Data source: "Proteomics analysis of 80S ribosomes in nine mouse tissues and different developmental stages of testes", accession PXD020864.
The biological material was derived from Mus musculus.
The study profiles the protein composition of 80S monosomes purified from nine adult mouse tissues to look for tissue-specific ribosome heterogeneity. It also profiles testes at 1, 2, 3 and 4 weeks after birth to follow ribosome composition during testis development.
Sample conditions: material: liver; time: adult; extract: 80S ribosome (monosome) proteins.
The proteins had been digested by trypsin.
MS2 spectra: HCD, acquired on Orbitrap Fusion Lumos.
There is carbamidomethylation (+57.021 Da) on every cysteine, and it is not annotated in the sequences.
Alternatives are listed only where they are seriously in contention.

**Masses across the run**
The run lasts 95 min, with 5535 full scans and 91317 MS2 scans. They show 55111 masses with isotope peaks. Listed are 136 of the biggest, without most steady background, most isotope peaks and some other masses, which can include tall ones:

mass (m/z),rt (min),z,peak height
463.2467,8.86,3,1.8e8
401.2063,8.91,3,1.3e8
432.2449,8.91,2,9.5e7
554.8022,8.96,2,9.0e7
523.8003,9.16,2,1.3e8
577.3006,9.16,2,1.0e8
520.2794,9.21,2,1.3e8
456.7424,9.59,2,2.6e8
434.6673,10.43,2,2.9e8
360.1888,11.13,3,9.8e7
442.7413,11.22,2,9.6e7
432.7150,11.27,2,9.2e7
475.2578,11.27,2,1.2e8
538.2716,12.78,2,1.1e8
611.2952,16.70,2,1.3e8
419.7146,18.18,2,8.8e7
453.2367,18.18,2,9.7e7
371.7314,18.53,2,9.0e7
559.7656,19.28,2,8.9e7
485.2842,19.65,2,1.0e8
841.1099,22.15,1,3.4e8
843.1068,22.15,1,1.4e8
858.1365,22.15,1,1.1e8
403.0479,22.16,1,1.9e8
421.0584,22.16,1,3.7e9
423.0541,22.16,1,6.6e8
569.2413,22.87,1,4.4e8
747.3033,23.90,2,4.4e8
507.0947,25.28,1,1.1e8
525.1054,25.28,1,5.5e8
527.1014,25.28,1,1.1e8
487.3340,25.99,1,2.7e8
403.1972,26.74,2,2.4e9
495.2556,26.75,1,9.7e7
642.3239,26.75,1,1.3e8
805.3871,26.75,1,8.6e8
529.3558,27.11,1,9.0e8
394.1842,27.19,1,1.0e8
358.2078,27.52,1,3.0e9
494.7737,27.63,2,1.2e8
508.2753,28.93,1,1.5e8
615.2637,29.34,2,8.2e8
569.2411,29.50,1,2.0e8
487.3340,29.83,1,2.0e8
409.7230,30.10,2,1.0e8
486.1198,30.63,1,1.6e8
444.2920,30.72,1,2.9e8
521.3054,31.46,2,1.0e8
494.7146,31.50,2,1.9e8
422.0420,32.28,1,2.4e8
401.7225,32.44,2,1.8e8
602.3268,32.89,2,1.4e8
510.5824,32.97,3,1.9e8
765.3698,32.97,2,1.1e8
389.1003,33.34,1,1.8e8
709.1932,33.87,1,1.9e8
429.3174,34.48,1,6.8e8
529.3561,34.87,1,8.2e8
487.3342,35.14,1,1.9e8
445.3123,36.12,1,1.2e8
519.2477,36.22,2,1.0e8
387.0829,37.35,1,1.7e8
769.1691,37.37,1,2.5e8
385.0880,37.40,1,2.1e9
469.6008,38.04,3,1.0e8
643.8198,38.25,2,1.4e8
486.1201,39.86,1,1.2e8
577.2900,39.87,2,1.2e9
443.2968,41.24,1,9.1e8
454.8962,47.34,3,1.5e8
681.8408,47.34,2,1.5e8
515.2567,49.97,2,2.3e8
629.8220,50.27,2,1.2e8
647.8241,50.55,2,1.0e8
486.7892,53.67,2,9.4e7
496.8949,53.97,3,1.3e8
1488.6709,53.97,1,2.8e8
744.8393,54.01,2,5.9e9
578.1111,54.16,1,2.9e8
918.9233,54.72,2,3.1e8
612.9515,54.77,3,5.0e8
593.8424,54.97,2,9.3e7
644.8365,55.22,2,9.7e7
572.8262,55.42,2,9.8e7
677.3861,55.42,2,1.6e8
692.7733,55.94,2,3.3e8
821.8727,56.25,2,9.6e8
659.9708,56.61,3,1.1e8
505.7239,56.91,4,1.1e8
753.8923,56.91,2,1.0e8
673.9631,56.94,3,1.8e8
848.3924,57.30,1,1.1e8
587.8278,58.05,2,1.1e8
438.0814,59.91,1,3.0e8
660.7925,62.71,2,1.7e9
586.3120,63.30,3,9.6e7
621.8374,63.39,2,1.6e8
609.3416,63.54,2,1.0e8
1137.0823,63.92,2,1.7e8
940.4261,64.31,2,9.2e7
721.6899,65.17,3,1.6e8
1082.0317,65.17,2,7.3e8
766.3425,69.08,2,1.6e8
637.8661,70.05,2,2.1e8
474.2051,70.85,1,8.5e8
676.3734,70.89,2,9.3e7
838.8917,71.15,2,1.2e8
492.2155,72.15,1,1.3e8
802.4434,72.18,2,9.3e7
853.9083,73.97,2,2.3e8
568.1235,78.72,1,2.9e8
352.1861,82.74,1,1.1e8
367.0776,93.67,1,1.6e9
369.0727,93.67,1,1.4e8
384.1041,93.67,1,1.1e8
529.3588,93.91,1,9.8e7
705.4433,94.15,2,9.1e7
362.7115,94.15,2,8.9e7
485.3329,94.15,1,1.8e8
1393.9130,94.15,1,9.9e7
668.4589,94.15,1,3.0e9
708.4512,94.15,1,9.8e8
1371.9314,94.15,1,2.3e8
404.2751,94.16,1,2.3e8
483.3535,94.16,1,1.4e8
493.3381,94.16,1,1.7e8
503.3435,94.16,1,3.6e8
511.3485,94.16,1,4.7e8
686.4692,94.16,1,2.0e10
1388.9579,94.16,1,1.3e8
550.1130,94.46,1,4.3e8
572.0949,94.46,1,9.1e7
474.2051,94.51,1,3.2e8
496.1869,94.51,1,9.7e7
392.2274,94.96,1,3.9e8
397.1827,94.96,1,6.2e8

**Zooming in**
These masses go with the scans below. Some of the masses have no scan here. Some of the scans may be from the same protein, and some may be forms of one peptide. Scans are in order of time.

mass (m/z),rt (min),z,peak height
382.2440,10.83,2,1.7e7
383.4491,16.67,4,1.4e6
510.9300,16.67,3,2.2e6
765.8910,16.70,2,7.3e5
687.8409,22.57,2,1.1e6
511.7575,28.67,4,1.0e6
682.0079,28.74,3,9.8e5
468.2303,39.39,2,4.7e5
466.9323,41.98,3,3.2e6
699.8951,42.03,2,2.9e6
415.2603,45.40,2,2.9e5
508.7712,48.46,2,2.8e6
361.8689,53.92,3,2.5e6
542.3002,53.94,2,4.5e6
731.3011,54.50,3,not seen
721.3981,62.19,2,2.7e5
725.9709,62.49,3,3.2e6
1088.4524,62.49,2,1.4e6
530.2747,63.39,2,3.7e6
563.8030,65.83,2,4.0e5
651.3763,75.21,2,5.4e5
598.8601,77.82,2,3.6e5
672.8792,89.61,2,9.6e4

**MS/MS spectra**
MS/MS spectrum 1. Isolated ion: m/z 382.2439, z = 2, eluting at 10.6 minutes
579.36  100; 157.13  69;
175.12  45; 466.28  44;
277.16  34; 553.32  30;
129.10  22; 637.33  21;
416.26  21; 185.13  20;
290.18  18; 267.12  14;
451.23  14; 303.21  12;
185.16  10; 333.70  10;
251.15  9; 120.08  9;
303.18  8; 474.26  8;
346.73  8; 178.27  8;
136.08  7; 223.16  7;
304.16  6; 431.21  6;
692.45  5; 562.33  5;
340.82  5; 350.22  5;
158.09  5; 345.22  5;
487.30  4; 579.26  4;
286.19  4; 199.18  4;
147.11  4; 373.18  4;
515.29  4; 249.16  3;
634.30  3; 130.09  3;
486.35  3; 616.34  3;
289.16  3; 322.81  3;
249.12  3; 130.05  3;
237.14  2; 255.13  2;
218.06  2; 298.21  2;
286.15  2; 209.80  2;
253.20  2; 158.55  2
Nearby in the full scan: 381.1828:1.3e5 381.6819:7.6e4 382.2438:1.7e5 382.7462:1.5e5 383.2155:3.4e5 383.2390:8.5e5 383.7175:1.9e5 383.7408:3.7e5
Suggested sequence: unknown

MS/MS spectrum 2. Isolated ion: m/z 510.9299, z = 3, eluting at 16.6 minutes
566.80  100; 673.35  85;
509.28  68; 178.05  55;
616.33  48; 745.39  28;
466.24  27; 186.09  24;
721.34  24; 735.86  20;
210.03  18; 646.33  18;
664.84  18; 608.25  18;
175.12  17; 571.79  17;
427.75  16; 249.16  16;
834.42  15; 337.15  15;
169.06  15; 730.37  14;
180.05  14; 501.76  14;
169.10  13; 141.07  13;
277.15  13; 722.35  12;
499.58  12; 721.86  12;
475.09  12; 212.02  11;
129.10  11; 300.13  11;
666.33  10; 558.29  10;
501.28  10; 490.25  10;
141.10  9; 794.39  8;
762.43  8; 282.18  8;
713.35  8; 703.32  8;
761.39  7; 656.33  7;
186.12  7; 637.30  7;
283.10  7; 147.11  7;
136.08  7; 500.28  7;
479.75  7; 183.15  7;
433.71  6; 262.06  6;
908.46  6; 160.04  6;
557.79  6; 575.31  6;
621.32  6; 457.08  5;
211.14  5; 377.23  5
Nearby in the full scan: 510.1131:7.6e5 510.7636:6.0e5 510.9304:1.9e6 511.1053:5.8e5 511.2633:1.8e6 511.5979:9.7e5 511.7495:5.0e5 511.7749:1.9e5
Suggested sequence: ANNVDYTVHSVRR - 99%
Protein: Tripeptidyl-peptidase 2 (Tpp2, Q64514)
Interpreted peaks: 566.80 (y9²⁺) | 673.35 (y11²⁺) | 509.28 (y8²⁺) | 616.33 (y10²⁺) | 186.09 (b2) | 664.84 (y11-NH3²⁺) | 175.12 (y1) | 427.75 (y7²⁺) | 169.06 (b2-NH3) | 730.37 (y12²⁺) | 721.86 (y12-NH3²⁺) | 300.13 (b3) | 283.10 (b3-NH3) | 136.08 (imm. Y) | 557.79 (y9-H2O²⁺) | 377.23 (y6²⁺)

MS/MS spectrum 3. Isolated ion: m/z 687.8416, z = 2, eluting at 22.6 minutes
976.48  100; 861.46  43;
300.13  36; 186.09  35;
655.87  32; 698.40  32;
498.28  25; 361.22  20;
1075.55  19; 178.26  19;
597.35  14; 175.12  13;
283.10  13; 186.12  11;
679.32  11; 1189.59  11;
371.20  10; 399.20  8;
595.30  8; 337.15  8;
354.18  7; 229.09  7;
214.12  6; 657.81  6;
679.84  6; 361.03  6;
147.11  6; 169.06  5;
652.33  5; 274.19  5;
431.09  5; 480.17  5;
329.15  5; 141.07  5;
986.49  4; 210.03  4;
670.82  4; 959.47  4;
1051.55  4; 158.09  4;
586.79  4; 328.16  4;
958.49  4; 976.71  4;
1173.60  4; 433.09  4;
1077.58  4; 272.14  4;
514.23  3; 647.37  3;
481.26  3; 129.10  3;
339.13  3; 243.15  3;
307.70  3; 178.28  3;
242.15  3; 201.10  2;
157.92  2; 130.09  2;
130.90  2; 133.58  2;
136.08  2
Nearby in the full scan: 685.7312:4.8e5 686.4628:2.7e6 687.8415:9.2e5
Compared with scan 2, the neutral mass is about 156.10 Da lighter. Recurring here: that scan's b2, b3 and y1. Shifted by that mass, divided by the ion's charge: that scan's y11²⁺ to 595.30 (y10²⁺ here), y12²⁺ to 652.33 (y11²⁺ here).
Suggested sequence: ANNVDYTVHSVR - 99%
Protein: Tripeptidyl-peptidase 2 (Tpp2, Q64514)
Interpreted peaks: 976.48 (y8) | 861.46 (y7) | 300.13 (b3) | 186.09 (b2) | 698.40 (y6) | 498.28 (y4) | 361.22 (y3) | 1075.55 (y9) | 597.35 (y5) | 175.12 (y1) | 283.10 (b3-NH3) | 186.12 (internal-NV-CO) | 1189.59 (y10) | 371.20 (a4) | 399.20 (b4) | 595.30 (y10²⁺) | 229.09 (internal-NN) | 214.12 (internal-NV) | 169.06 (b2-NH3) | 652.33 (y11²⁺) | 274.19 (y2) | 329.15 (internal-NVD) | 158.09 (a2) | 328.16 (internal-NNV) | 272.14 (a3) | 514.23 (b5) | 201.10 (internal-NN-CO) | 136.08 (imm. Y)

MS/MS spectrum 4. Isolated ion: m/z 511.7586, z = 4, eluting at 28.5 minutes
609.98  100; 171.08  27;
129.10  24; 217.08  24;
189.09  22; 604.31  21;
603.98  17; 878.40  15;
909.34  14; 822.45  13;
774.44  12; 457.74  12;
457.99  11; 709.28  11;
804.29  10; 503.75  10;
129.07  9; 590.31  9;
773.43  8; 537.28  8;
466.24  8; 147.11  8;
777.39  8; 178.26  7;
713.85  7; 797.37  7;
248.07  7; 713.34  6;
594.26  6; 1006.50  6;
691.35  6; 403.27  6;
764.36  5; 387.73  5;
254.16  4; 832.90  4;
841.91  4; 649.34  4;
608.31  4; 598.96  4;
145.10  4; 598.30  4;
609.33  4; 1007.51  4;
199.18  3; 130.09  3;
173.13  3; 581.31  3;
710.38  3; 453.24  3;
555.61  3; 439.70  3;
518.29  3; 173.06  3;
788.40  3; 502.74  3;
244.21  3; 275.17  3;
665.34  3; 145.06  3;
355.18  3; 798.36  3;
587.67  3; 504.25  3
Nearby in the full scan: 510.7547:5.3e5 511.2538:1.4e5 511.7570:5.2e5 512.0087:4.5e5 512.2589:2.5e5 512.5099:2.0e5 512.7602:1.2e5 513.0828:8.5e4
Suggested sequence: TDPRPDAATIKNDMDKQK - 99%
Protein: Tripeptidyl-peptidase 2 (Tpp2, Q64514)
Interpreted peaks: 609.98 (y16³⁺) | 129.10 (y1-H2O) | 217.08 (b2) | 189.09 (a2) | 878.40 (y7) | 457.74 (y16⁴⁺) | 457.99 (y16⁴⁺ isotope) | 503.75 (y8²⁺) | 537.28 (internal-PRPDA) | 466.24 (internal-DPRP) | 147.11 (y1) | 1006.50 (y8) | 403.27 (y3) | 764.36 (y6) | 649.34 (y5) | 608.31 (internal-PRPDAA) | 130.09 (y1-NH3) | 439.70 (y7²⁺) | 518.29 (y4) | 275.17 (y2)

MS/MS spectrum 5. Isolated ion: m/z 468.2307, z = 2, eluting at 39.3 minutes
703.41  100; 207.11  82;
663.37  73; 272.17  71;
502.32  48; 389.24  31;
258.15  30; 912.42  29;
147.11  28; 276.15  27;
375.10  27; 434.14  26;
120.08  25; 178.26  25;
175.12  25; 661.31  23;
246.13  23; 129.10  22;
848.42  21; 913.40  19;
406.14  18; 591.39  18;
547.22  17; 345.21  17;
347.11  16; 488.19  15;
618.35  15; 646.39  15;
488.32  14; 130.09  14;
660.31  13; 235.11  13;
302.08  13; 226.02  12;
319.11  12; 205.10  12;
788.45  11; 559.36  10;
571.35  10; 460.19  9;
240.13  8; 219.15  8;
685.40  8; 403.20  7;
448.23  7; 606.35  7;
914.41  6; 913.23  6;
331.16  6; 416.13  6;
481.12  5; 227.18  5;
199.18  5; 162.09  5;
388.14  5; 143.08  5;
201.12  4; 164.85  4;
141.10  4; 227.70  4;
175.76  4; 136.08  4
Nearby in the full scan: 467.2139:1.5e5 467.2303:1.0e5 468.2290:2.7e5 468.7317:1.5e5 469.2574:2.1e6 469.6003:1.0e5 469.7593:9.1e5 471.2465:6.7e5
Suggested sequence: [+43.0058]-DQM[+15.9949]ILEK - 90%
Protein: Protein FAM76A (Fam76a, Q922G2) (or a close relative)
Interpreted peaks: 502.32 (y4) | 389.24 (y3) | 258.15 (y2-H2O) | 147.11 (y1) | 276.15 (y2) | 434.14 (b3) | 129.10 (y1-H2O) | 406.14 (a3) | 547.22 (b4) | 130.09 (y1-NH3) | 660.31 (b5) | 416.13 (b3-H2O)

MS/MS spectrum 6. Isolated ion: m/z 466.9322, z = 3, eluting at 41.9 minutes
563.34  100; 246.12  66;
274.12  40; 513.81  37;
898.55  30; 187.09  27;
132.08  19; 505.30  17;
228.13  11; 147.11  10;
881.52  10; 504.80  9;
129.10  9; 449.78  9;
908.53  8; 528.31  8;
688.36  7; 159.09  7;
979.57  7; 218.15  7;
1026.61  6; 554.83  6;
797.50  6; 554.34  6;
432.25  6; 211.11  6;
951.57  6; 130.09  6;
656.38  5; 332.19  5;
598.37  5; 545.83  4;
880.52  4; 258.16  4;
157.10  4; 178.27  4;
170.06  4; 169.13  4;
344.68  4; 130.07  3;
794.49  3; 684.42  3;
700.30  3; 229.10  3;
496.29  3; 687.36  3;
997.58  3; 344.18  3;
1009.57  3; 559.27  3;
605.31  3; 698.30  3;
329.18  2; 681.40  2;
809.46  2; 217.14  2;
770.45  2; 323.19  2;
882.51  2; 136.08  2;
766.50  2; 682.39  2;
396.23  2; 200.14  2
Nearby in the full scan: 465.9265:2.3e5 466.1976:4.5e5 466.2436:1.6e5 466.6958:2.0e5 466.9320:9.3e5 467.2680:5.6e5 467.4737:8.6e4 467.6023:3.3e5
Suggested sequence: SWVQTLRPVNAK - 99%
Protein: Tripeptidyl-peptidase 2 (Tpp2, Q64514)
Interpreted peaks: 563.34 (y10²⁺) | 246.12 (a2) | 274.12 (b2) | 513.81 (y9²⁺) | 898.55 (y8) | 505.30 (y9-NH3²⁺) | 228.13 (internal-VQ) | 147.11 (y1) | 881.52 (y8-NH3) | 504.80 (y9-H2O²⁺) | 129.10 (y1-H2O) | 449.78 (y8²⁺) | 528.31 (y5) | 159.09 (imm. W) | 218.15 (y2) | 1026.61 (y9) | 554.83 (y10-NH3²⁺) | 797.50 (y7) | 554.34 (y10-H2O²⁺) | 130.09 (y1-NH3) | 656.38 (y11²⁺) | 332.19 (y3) | 684.42 (y6) | 1009.57 (y9-NH3) | 329.18 (internal-VQT) | 200.14 (y2-H2O)

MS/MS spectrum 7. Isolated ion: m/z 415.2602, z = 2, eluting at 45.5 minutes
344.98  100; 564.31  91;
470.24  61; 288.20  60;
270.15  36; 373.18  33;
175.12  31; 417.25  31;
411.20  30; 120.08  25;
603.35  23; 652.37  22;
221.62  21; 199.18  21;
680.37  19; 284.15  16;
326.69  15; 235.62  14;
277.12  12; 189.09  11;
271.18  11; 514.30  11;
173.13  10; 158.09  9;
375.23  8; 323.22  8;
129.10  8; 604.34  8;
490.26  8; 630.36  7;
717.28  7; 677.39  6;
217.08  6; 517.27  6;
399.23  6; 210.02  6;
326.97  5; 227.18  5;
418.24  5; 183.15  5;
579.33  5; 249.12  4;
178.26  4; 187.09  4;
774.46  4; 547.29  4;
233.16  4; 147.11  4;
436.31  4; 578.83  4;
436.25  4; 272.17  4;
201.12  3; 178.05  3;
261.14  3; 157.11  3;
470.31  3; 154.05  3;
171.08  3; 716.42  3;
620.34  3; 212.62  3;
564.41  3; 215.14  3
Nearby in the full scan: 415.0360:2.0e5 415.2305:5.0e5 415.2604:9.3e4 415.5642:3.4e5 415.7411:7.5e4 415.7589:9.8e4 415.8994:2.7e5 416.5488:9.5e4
Suggested sequence: LIIDVTR - 55%; alternatively LLIDSLR - 5%; alternatively IILDSIR - 5%; alternatively LLLDSIR - 5%
Interpreted peaks (best match): 175.12 (y1) | 603.35 (y5) | 199.18 (a2) | 158.09 (y1-NH3) | 375.23 (y3) | 490.26 (y4) | 227.18 (b2) | 157.11 (y1-H2O) | 716.42 (y6)
Likely also present: SERPPIFEIR, 3+, precursor 415.23. Ions: 217.08 (b2) | 288.20 (y2) | 373.18 (b3) | 417.25 (y3) | 470.24 (b4) | 564.31 (y4) | 677.39 (y5) | 680.37 (b6)

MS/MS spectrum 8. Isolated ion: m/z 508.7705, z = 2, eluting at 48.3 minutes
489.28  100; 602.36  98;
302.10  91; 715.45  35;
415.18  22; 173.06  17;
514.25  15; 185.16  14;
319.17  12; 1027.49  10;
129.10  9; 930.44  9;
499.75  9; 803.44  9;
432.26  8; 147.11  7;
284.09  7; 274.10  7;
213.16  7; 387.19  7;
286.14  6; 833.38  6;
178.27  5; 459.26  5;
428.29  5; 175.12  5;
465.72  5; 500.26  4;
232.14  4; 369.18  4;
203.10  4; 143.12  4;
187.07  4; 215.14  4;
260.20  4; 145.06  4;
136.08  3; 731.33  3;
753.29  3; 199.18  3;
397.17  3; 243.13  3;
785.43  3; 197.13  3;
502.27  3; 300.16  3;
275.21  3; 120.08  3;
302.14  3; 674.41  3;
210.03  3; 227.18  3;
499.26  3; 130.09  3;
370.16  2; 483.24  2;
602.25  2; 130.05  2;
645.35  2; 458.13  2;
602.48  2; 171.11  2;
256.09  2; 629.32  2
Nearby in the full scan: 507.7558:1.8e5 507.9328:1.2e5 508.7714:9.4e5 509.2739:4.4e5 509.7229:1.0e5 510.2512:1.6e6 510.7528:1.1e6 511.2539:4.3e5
Suggested sequence: DGEIIGLSGR - 99%
Protein: Tripeptidyl-peptidase 2 (Tpp2, Q64514)
Interpreted peaks: 489.28 (y5) | 602.36 (y6) | 302.10 (b3) | 715.45 (y7) | 415.18 (b4) | 173.06 (b2) | 319.17 (y3) | 432.26 (y4) | 284.09 (b3-H2O) | 274.10 (a3) | 387.19 (a4) | 175.12 (y1) | 232.14 (y2) | 143.12 (internal-IG-CO) | 187.07 (internal-GE) | 215.14 (internal-EI-CO) | 145.06 (a2) | 199.18 (internal-II-CO) | 397.17 (b4-H2O) | 243.13 (internal-EI) | 300.16 (internal-GEI) | 227.18 (internal-II) | 171.11 (internal-IG)

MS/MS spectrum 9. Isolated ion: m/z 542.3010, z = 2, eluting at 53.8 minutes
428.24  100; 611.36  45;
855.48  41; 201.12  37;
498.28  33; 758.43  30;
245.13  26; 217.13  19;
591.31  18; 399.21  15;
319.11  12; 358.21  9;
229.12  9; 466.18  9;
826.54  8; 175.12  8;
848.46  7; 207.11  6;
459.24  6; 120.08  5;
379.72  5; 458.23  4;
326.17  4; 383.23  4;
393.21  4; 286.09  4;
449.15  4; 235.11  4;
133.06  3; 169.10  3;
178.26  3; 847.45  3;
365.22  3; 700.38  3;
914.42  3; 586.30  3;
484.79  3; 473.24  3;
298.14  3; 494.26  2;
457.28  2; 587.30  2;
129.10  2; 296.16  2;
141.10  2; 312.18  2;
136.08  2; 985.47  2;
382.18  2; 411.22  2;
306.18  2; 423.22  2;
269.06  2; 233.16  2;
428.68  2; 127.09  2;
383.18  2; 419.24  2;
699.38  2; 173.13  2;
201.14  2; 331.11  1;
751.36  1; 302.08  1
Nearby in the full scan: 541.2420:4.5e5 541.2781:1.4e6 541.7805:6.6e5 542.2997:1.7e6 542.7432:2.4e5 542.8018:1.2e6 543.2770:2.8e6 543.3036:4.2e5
Suggested sequence: DLPFIVSHR - 99%
Protein: Tripeptidyl-peptidase 2 (Tpp2, Q64514)
Interpreted peaks: 428.24 (y7²⁺) | 611.36 (y5) | 855.48 (y7) | 201.12 (a2) | 498.28 (y4) | 758.43 (y6) | 245.13 (internal-PF) | 217.13 (internal-PF-CO) | 399.21 (y3) | 358.21 (internal-LPF) | 229.12 (b2) | 175.12 (y1) | 120.08 (imm. F) | 379.72 (y6²⁺) | 326.17 (b3) | 484.79 (y8²⁺) | 473.24 (b4) | 457.28 (internal-PFIV) | 312.18 (y2) | 382.18 (y3-NH3) | 306.18 (y5²⁺) | 419.24 (y7-H2O²⁺)

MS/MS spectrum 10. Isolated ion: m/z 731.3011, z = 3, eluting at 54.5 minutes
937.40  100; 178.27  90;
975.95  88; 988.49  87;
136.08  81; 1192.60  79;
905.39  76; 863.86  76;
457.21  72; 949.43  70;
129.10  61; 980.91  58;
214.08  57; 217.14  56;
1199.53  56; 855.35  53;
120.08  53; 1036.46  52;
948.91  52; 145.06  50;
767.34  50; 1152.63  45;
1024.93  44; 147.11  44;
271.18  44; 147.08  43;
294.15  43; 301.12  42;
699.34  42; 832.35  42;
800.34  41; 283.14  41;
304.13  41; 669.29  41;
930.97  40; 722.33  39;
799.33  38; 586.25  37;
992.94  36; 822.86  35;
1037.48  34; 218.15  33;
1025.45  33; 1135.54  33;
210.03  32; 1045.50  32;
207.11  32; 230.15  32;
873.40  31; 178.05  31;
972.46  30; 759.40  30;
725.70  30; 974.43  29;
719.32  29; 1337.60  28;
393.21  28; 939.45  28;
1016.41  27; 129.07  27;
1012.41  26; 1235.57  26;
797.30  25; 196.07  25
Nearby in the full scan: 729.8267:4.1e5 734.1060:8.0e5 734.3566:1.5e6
Suggested sequence: GSSSFECTHYSSYLEYM[+15.9949]K - 99%
Protein: Catechol O-methyltransferase (Comt, O88587)
Interpreted peaks: 937.40 (y14²⁺) | 136.08 (imm. Y) | 905.39 (y14-CH4SO²⁺) | 863.86 (y13²⁺) | 457.21 (y3) | 949.43 (y7) | 129.10 (y1-H2O) | 980.91 (y15²⁺) | 214.08 (b3-H2O) | 1199.53 (y9) | 855.35 (y13-NH3²⁺) | 120.08 (imm. F) | 1036.46 (y8) | 948.91 (y15-CH4SO²⁺) | 145.06 (b2) | 767.34 (y12-CH4SO²⁺) | 147.11 (y1) | 294.15 (y2) | 301.12 (b4-H2O) | 699.34 (y5) | 799.33 (y12²⁺) | 586.25 (y4) | 1135.54 (y9-CH4SO) | 230.15 (y2-CH4SO) | 719.32 (y11²⁺) | 393.21 (y3-CH4SO)

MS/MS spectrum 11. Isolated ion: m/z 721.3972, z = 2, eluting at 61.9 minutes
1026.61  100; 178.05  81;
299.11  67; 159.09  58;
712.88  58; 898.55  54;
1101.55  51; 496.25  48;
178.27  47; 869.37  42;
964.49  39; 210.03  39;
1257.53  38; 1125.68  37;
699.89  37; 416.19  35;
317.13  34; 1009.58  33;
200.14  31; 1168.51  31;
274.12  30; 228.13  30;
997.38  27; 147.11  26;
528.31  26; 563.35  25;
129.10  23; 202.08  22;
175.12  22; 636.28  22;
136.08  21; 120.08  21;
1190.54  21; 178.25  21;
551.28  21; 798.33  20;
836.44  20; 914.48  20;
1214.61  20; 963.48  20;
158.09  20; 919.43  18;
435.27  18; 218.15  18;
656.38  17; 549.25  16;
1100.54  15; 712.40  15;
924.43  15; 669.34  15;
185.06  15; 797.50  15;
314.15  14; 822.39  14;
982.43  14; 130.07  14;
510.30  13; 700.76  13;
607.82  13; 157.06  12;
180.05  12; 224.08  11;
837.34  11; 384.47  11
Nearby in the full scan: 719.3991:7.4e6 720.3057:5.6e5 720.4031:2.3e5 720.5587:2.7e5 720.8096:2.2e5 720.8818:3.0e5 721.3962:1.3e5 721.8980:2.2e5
Relative to scan 6, this peptide measures about 43.01 Da heavier. Recurring here: that scan's y1, y2, y5, y7, y8, y9, y10²⁺ and y11²⁺. Shifted by that mass: scan 6's b2 to 317.13.
Suggested sequence: [+43.0058]-SWVQTLRPVNAK - 90%
Protein: Tripeptidyl-peptidase 2 (Tpp2, Q64514)
Interpreted peaks: 1026.61 (y9) | 299.11 (b2-H2O) | 159.09 (imm. W) | 712.88 (prec-NH3²⁺) | 898.55 (y8) | 1125.68 (y10) | 416.19 (b3) | 317.13 (b2) | 1009.58 (y9-NH3) | 200.14 (y2-H2O) | 147.11 (y1) | 528.31 (y5) | 563.35 (y10²⁺) | 129.10 (y1-H2O) | 914.48 (b7) | 218.15 (y2) | 656.38 (y11²⁺) | 712.40 (prec-H2O²⁺) | 797.50 (y7)

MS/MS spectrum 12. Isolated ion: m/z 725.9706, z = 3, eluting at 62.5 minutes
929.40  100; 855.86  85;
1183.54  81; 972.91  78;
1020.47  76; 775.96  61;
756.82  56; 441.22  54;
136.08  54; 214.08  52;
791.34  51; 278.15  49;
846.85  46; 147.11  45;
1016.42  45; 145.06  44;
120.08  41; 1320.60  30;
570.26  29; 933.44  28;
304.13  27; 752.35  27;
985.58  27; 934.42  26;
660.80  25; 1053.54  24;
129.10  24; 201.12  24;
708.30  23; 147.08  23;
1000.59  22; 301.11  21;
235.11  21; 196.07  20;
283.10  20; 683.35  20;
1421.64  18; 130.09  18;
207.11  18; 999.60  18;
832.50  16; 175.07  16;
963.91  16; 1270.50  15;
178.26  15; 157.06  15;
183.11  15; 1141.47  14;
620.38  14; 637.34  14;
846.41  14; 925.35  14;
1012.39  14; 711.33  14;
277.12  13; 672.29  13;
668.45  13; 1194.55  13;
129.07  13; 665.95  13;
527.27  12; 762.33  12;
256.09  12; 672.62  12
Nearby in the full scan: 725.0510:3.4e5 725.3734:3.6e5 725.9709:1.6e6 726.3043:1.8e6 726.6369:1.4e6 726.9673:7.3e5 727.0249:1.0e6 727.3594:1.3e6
Against scan 10, the neutral mass is about 15.99 Da lighter. The peaks in common include that scan's b2 and y1. Shifted by that mass: that scan's y2 to 278.15, y3 to 441.22, y4 to 570.26, y5 to 683.35, y7 to 933.44.
Suggested sequence: GSSSFECTHYSSYLEYMK - 99%
Protein: Catechol O-methyltransferase (Comt, O88587)
Interpreted peaks: 929.40 (y14²⁺) | 855.86 (y13²⁺) | 1183.54 (y9) | 972.91 (y15²⁺) | 1020.47 (y8) | 441.22 (y3) | 136.08 (imm. Y) | 214.08 (b3-H2O) | 791.34 (y12²⁺) | 278.15 (y2) | 846.85 (y13-H2O²⁺) | 147.11 (y1) | 1016.42 (y16²⁺) | 145.06 (b2) | 120.08 (imm. F) | 1320.60 (y10) | 570.26 (y4) | 933.44 (y7) | 660.80 (y10²⁺) | 129.10 (y1-H2O) | 147.08 (internal-SS-CO) | 301.11 (b4-H2O) | 235.11 (internal-SF) | 683.35 (y5) | 1421.64 (y11) | 130.09 (y1-NH3) | 207.11 (internal-SF-CO) | 175.07 (internal-SS) | 963.91 (y15-H2O²⁺) | 157.06 (internal-SS-H2O) | 846.41 (y6) | 711.33 (y11²⁺) | 277.12 (y4-NH3²⁺)

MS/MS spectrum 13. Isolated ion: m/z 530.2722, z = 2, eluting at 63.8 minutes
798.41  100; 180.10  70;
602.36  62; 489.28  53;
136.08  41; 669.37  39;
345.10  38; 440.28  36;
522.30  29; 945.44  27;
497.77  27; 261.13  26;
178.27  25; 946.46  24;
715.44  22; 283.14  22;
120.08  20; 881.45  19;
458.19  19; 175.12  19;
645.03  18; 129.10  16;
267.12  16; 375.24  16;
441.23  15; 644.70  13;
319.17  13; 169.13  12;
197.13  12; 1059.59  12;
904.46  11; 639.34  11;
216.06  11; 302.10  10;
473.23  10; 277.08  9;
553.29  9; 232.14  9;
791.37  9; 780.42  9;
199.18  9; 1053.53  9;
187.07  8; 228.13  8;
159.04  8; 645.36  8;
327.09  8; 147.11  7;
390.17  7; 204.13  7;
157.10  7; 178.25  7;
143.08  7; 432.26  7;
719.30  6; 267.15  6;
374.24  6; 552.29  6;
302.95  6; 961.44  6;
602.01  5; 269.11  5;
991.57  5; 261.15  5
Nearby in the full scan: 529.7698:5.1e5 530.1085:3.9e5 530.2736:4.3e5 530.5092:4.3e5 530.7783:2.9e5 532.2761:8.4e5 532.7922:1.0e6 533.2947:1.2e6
Compared with scan 8, the neutral mass is about 43.00 Da heavier. Recurring here: scan 8's y1, y2, y3, y4, y5, y6 and y7. Moved by the same mass: that scan's b2 to 216.06, b3 to 345.10, b4 to 458.19.
Suggested sequence: [+43.0058]-DGEIIGLSGR - 85%
Protein: Tripeptidyl-peptidase 2 (Tpp2, Q64514)
Interpreted peaks: 602.36 (y6) | 489.28 (y5) | 345.10 (b3) | 715.44 (y7) | 458.19 (b4) | 175.12 (y1) | 319.17 (y3) | 216.06 (b2) | 232.14 (y2) | 159.04 (b1) | 327.09 (b3-H2O) | 432.26 (y4)

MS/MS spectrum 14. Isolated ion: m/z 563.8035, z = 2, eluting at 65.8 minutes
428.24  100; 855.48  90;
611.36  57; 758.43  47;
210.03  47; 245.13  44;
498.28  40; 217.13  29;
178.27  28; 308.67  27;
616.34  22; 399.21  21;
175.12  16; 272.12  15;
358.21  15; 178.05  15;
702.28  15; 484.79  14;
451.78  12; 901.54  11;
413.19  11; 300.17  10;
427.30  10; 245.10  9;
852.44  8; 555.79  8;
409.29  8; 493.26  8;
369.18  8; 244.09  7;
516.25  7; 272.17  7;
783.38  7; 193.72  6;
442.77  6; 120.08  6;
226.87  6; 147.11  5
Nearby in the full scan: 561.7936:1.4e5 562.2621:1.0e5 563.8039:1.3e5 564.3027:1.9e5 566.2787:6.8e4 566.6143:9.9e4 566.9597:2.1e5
Against scan 9, the neutral mass is about 43.00 Da heavier. Recurring here: scan 9's y1, y3, y4, y5, y6, y7, y7²⁺ and y8²⁺. Moved by the same mass: scan 9's b2 to 272.12, b3 to 369.18, b4 to 516.25.
Suggested sequence: [+43.0058]-DLPFIVSHR - 85%
Protein: Tripeptidyl-peptidase 2 (Tpp2, Q64514)
Interpreted peaks: 428.24 (y7²⁺) | 855.48 (y7) | 611.36 (y5) | 758.43 (y6) | 245.13 (internal-PF) | 498.28 (y4) | 217.13 (internal-PF-CO) | 399.21 (y3) | 175.12 (y1) | 272.12 (b2) | 358.21 (internal-LPF) | 484.79 (y8²⁺) | 369.18 (b3) | 516.25 (b4) | 120.08 (imm. F)

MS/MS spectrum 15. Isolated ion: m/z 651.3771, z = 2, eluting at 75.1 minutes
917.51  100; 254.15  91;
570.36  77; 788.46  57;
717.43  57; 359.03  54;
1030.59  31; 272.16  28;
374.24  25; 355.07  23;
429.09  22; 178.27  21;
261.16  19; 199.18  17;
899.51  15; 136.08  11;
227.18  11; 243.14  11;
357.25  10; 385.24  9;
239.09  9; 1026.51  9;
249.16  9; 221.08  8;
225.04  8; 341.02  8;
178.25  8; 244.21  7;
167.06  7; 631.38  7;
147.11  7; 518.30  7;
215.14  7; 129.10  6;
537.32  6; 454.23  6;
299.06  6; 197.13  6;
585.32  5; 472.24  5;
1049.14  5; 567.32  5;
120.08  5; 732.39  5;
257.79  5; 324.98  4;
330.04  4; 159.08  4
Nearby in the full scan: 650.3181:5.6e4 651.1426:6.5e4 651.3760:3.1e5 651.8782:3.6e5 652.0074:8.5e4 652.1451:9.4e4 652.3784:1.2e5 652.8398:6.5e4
Suggested sequence: GTLIEAFPVLGGK - 99%
Protein: Tripeptidyl-peptidase 2 (Tpp2, Q64514)
Interpreted peaks: 917.51 (y9) | 254.15 (b3-H2O) | 570.36 (y6) | 788.46 (y8) | 717.43 (y7) | 1030.59 (y10) | 272.16 (b3) | 374.24 (y4) | 261.16 (y3) | 199.18 (internal-LI-CO) | 899.51 (y9-H2O) | 227.18 (internal-LI) | 243.14 (internal-IE) | 357.25 (a4) | 385.24 (b4) | 147.11 (y1) | 215.14 (internal-TL) | 129.10 (y1-H2O) | 197.13 (internal-PV) | 585.32 (b6) | 567.32 (b6-H2O) | 120.08 (imm. F) | 732.39 (b7) | 159.08 (b2)

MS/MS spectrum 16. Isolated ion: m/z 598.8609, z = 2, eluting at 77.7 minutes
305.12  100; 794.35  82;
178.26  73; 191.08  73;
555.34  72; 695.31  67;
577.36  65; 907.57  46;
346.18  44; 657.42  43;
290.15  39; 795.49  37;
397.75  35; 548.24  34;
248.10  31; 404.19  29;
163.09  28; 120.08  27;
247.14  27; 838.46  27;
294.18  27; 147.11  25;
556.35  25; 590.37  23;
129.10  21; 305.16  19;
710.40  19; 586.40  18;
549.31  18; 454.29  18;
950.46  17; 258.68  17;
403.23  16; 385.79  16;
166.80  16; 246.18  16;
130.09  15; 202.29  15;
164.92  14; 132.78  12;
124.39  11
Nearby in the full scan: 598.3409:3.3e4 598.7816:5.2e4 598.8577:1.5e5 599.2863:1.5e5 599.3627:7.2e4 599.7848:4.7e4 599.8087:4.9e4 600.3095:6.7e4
Suggested sequence: [+43.0058]-FVLHAVQLVK - 90%
Protein: Tripeptidyl-peptidase 2 (Tpp2, Q64514)
Interpreted peaks: 191.08 (b1) | 907.57 (y8) | 657.42 (y6) | 290.15 (b2) | 397.75 (y7²⁺) | 163.09 (a1) | 120.08 (imm. F) | 838.46 (b7) | 147.11 (y1) | 129.10 (y1-H2O) | 710.40 (b6) | 586.40 (y5) | 454.29 (y8²⁺) | 403.23 (b3) | 246.18 (y2) | 130.09 (y1-NH3)

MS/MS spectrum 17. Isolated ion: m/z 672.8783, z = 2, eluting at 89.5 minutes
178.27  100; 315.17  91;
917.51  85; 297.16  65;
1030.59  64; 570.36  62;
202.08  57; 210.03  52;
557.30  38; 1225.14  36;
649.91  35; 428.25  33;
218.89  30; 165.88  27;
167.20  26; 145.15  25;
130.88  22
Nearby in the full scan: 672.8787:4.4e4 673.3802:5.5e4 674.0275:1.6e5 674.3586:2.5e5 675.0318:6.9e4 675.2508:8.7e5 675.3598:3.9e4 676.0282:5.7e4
Suggested sequence: [+43.0058]-GTLIEAFPVLGGK - 40%
Protein: Tripeptidyl-peptidase 2 (Tpp2, Q64514), if the peptide is right
Interpreted peaks: 315.17 (b3) | 917.51 (y9) | 297.16 (b3-H2O) | 1030.59 (y10) | 570.36 (y6) | 202.08 (b2) | 428.25 (b4)

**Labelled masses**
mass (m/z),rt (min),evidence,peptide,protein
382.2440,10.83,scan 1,unknown,-
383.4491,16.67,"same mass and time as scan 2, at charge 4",ANNVDYTVHSVRR,Tpp2
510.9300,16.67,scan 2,ANNVDYTVHSVRR,Tpp2
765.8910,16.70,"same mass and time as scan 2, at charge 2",ANNVDYTVHSVRR,Tpp2
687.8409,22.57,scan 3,ANNVDYTVHSVR,Tpp2
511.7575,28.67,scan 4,TDPRPDAATIKNDMDKQK,Tpp2
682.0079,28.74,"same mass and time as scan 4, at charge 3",TDPRPDAATIKNDMDKQK,Tpp2
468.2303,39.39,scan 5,[+43.0058]-DQM[+15.9949]ILEK,Fam76a (or a close relative)
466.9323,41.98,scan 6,SWVQTLRPVNAK,Tpp2
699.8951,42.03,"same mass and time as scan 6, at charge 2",SWVQTLRPVNAK,Tpp2
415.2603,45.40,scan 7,LIIDVTR (uncertain),-
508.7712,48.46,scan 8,DGEIIGLSGR,Tpp2
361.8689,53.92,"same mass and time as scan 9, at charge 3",DLPFIVSHR,Tpp2
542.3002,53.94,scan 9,DLPFIVSHR,Tpp2
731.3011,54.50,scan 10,GSSSFECTHYSSYLEYM[+15.9949]K,Comt
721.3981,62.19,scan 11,[+43.0058]-SWVQTLRPVNAK,Tpp2
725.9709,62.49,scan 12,GSSSFECTHYSSYLEYMK,Comt
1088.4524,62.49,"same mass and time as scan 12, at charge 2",GSSSFECTHYSSYLEYMK,Comt
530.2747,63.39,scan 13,[+43.0058]-DGEIIGLSGR,Tpp2
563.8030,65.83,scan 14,[+43.0058]-DLPFIVSHR,Tpp2
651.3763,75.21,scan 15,GTLIEAFPVLGGK,Tpp2
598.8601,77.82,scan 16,[+43.0058]-FVLHAVQLVK,Tpp2
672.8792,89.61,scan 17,[+43.0058]-GTLIEAFPVLGGK (only a guess),"Tpp2, if the peptide is right"

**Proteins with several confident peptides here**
- Scans 2, 3, 4, 6, 8, 9, 11, 13, 14, 15 and 16: 8 peptides of Tripeptidyl-peptidase 2 (Tpp2, Q64514). These scans cover residues 86-95, 468-480, 688-697, 716-728, 792-803, 905-913 and 1113-1130 of its 1262 residues. Scan 17 may belong here too.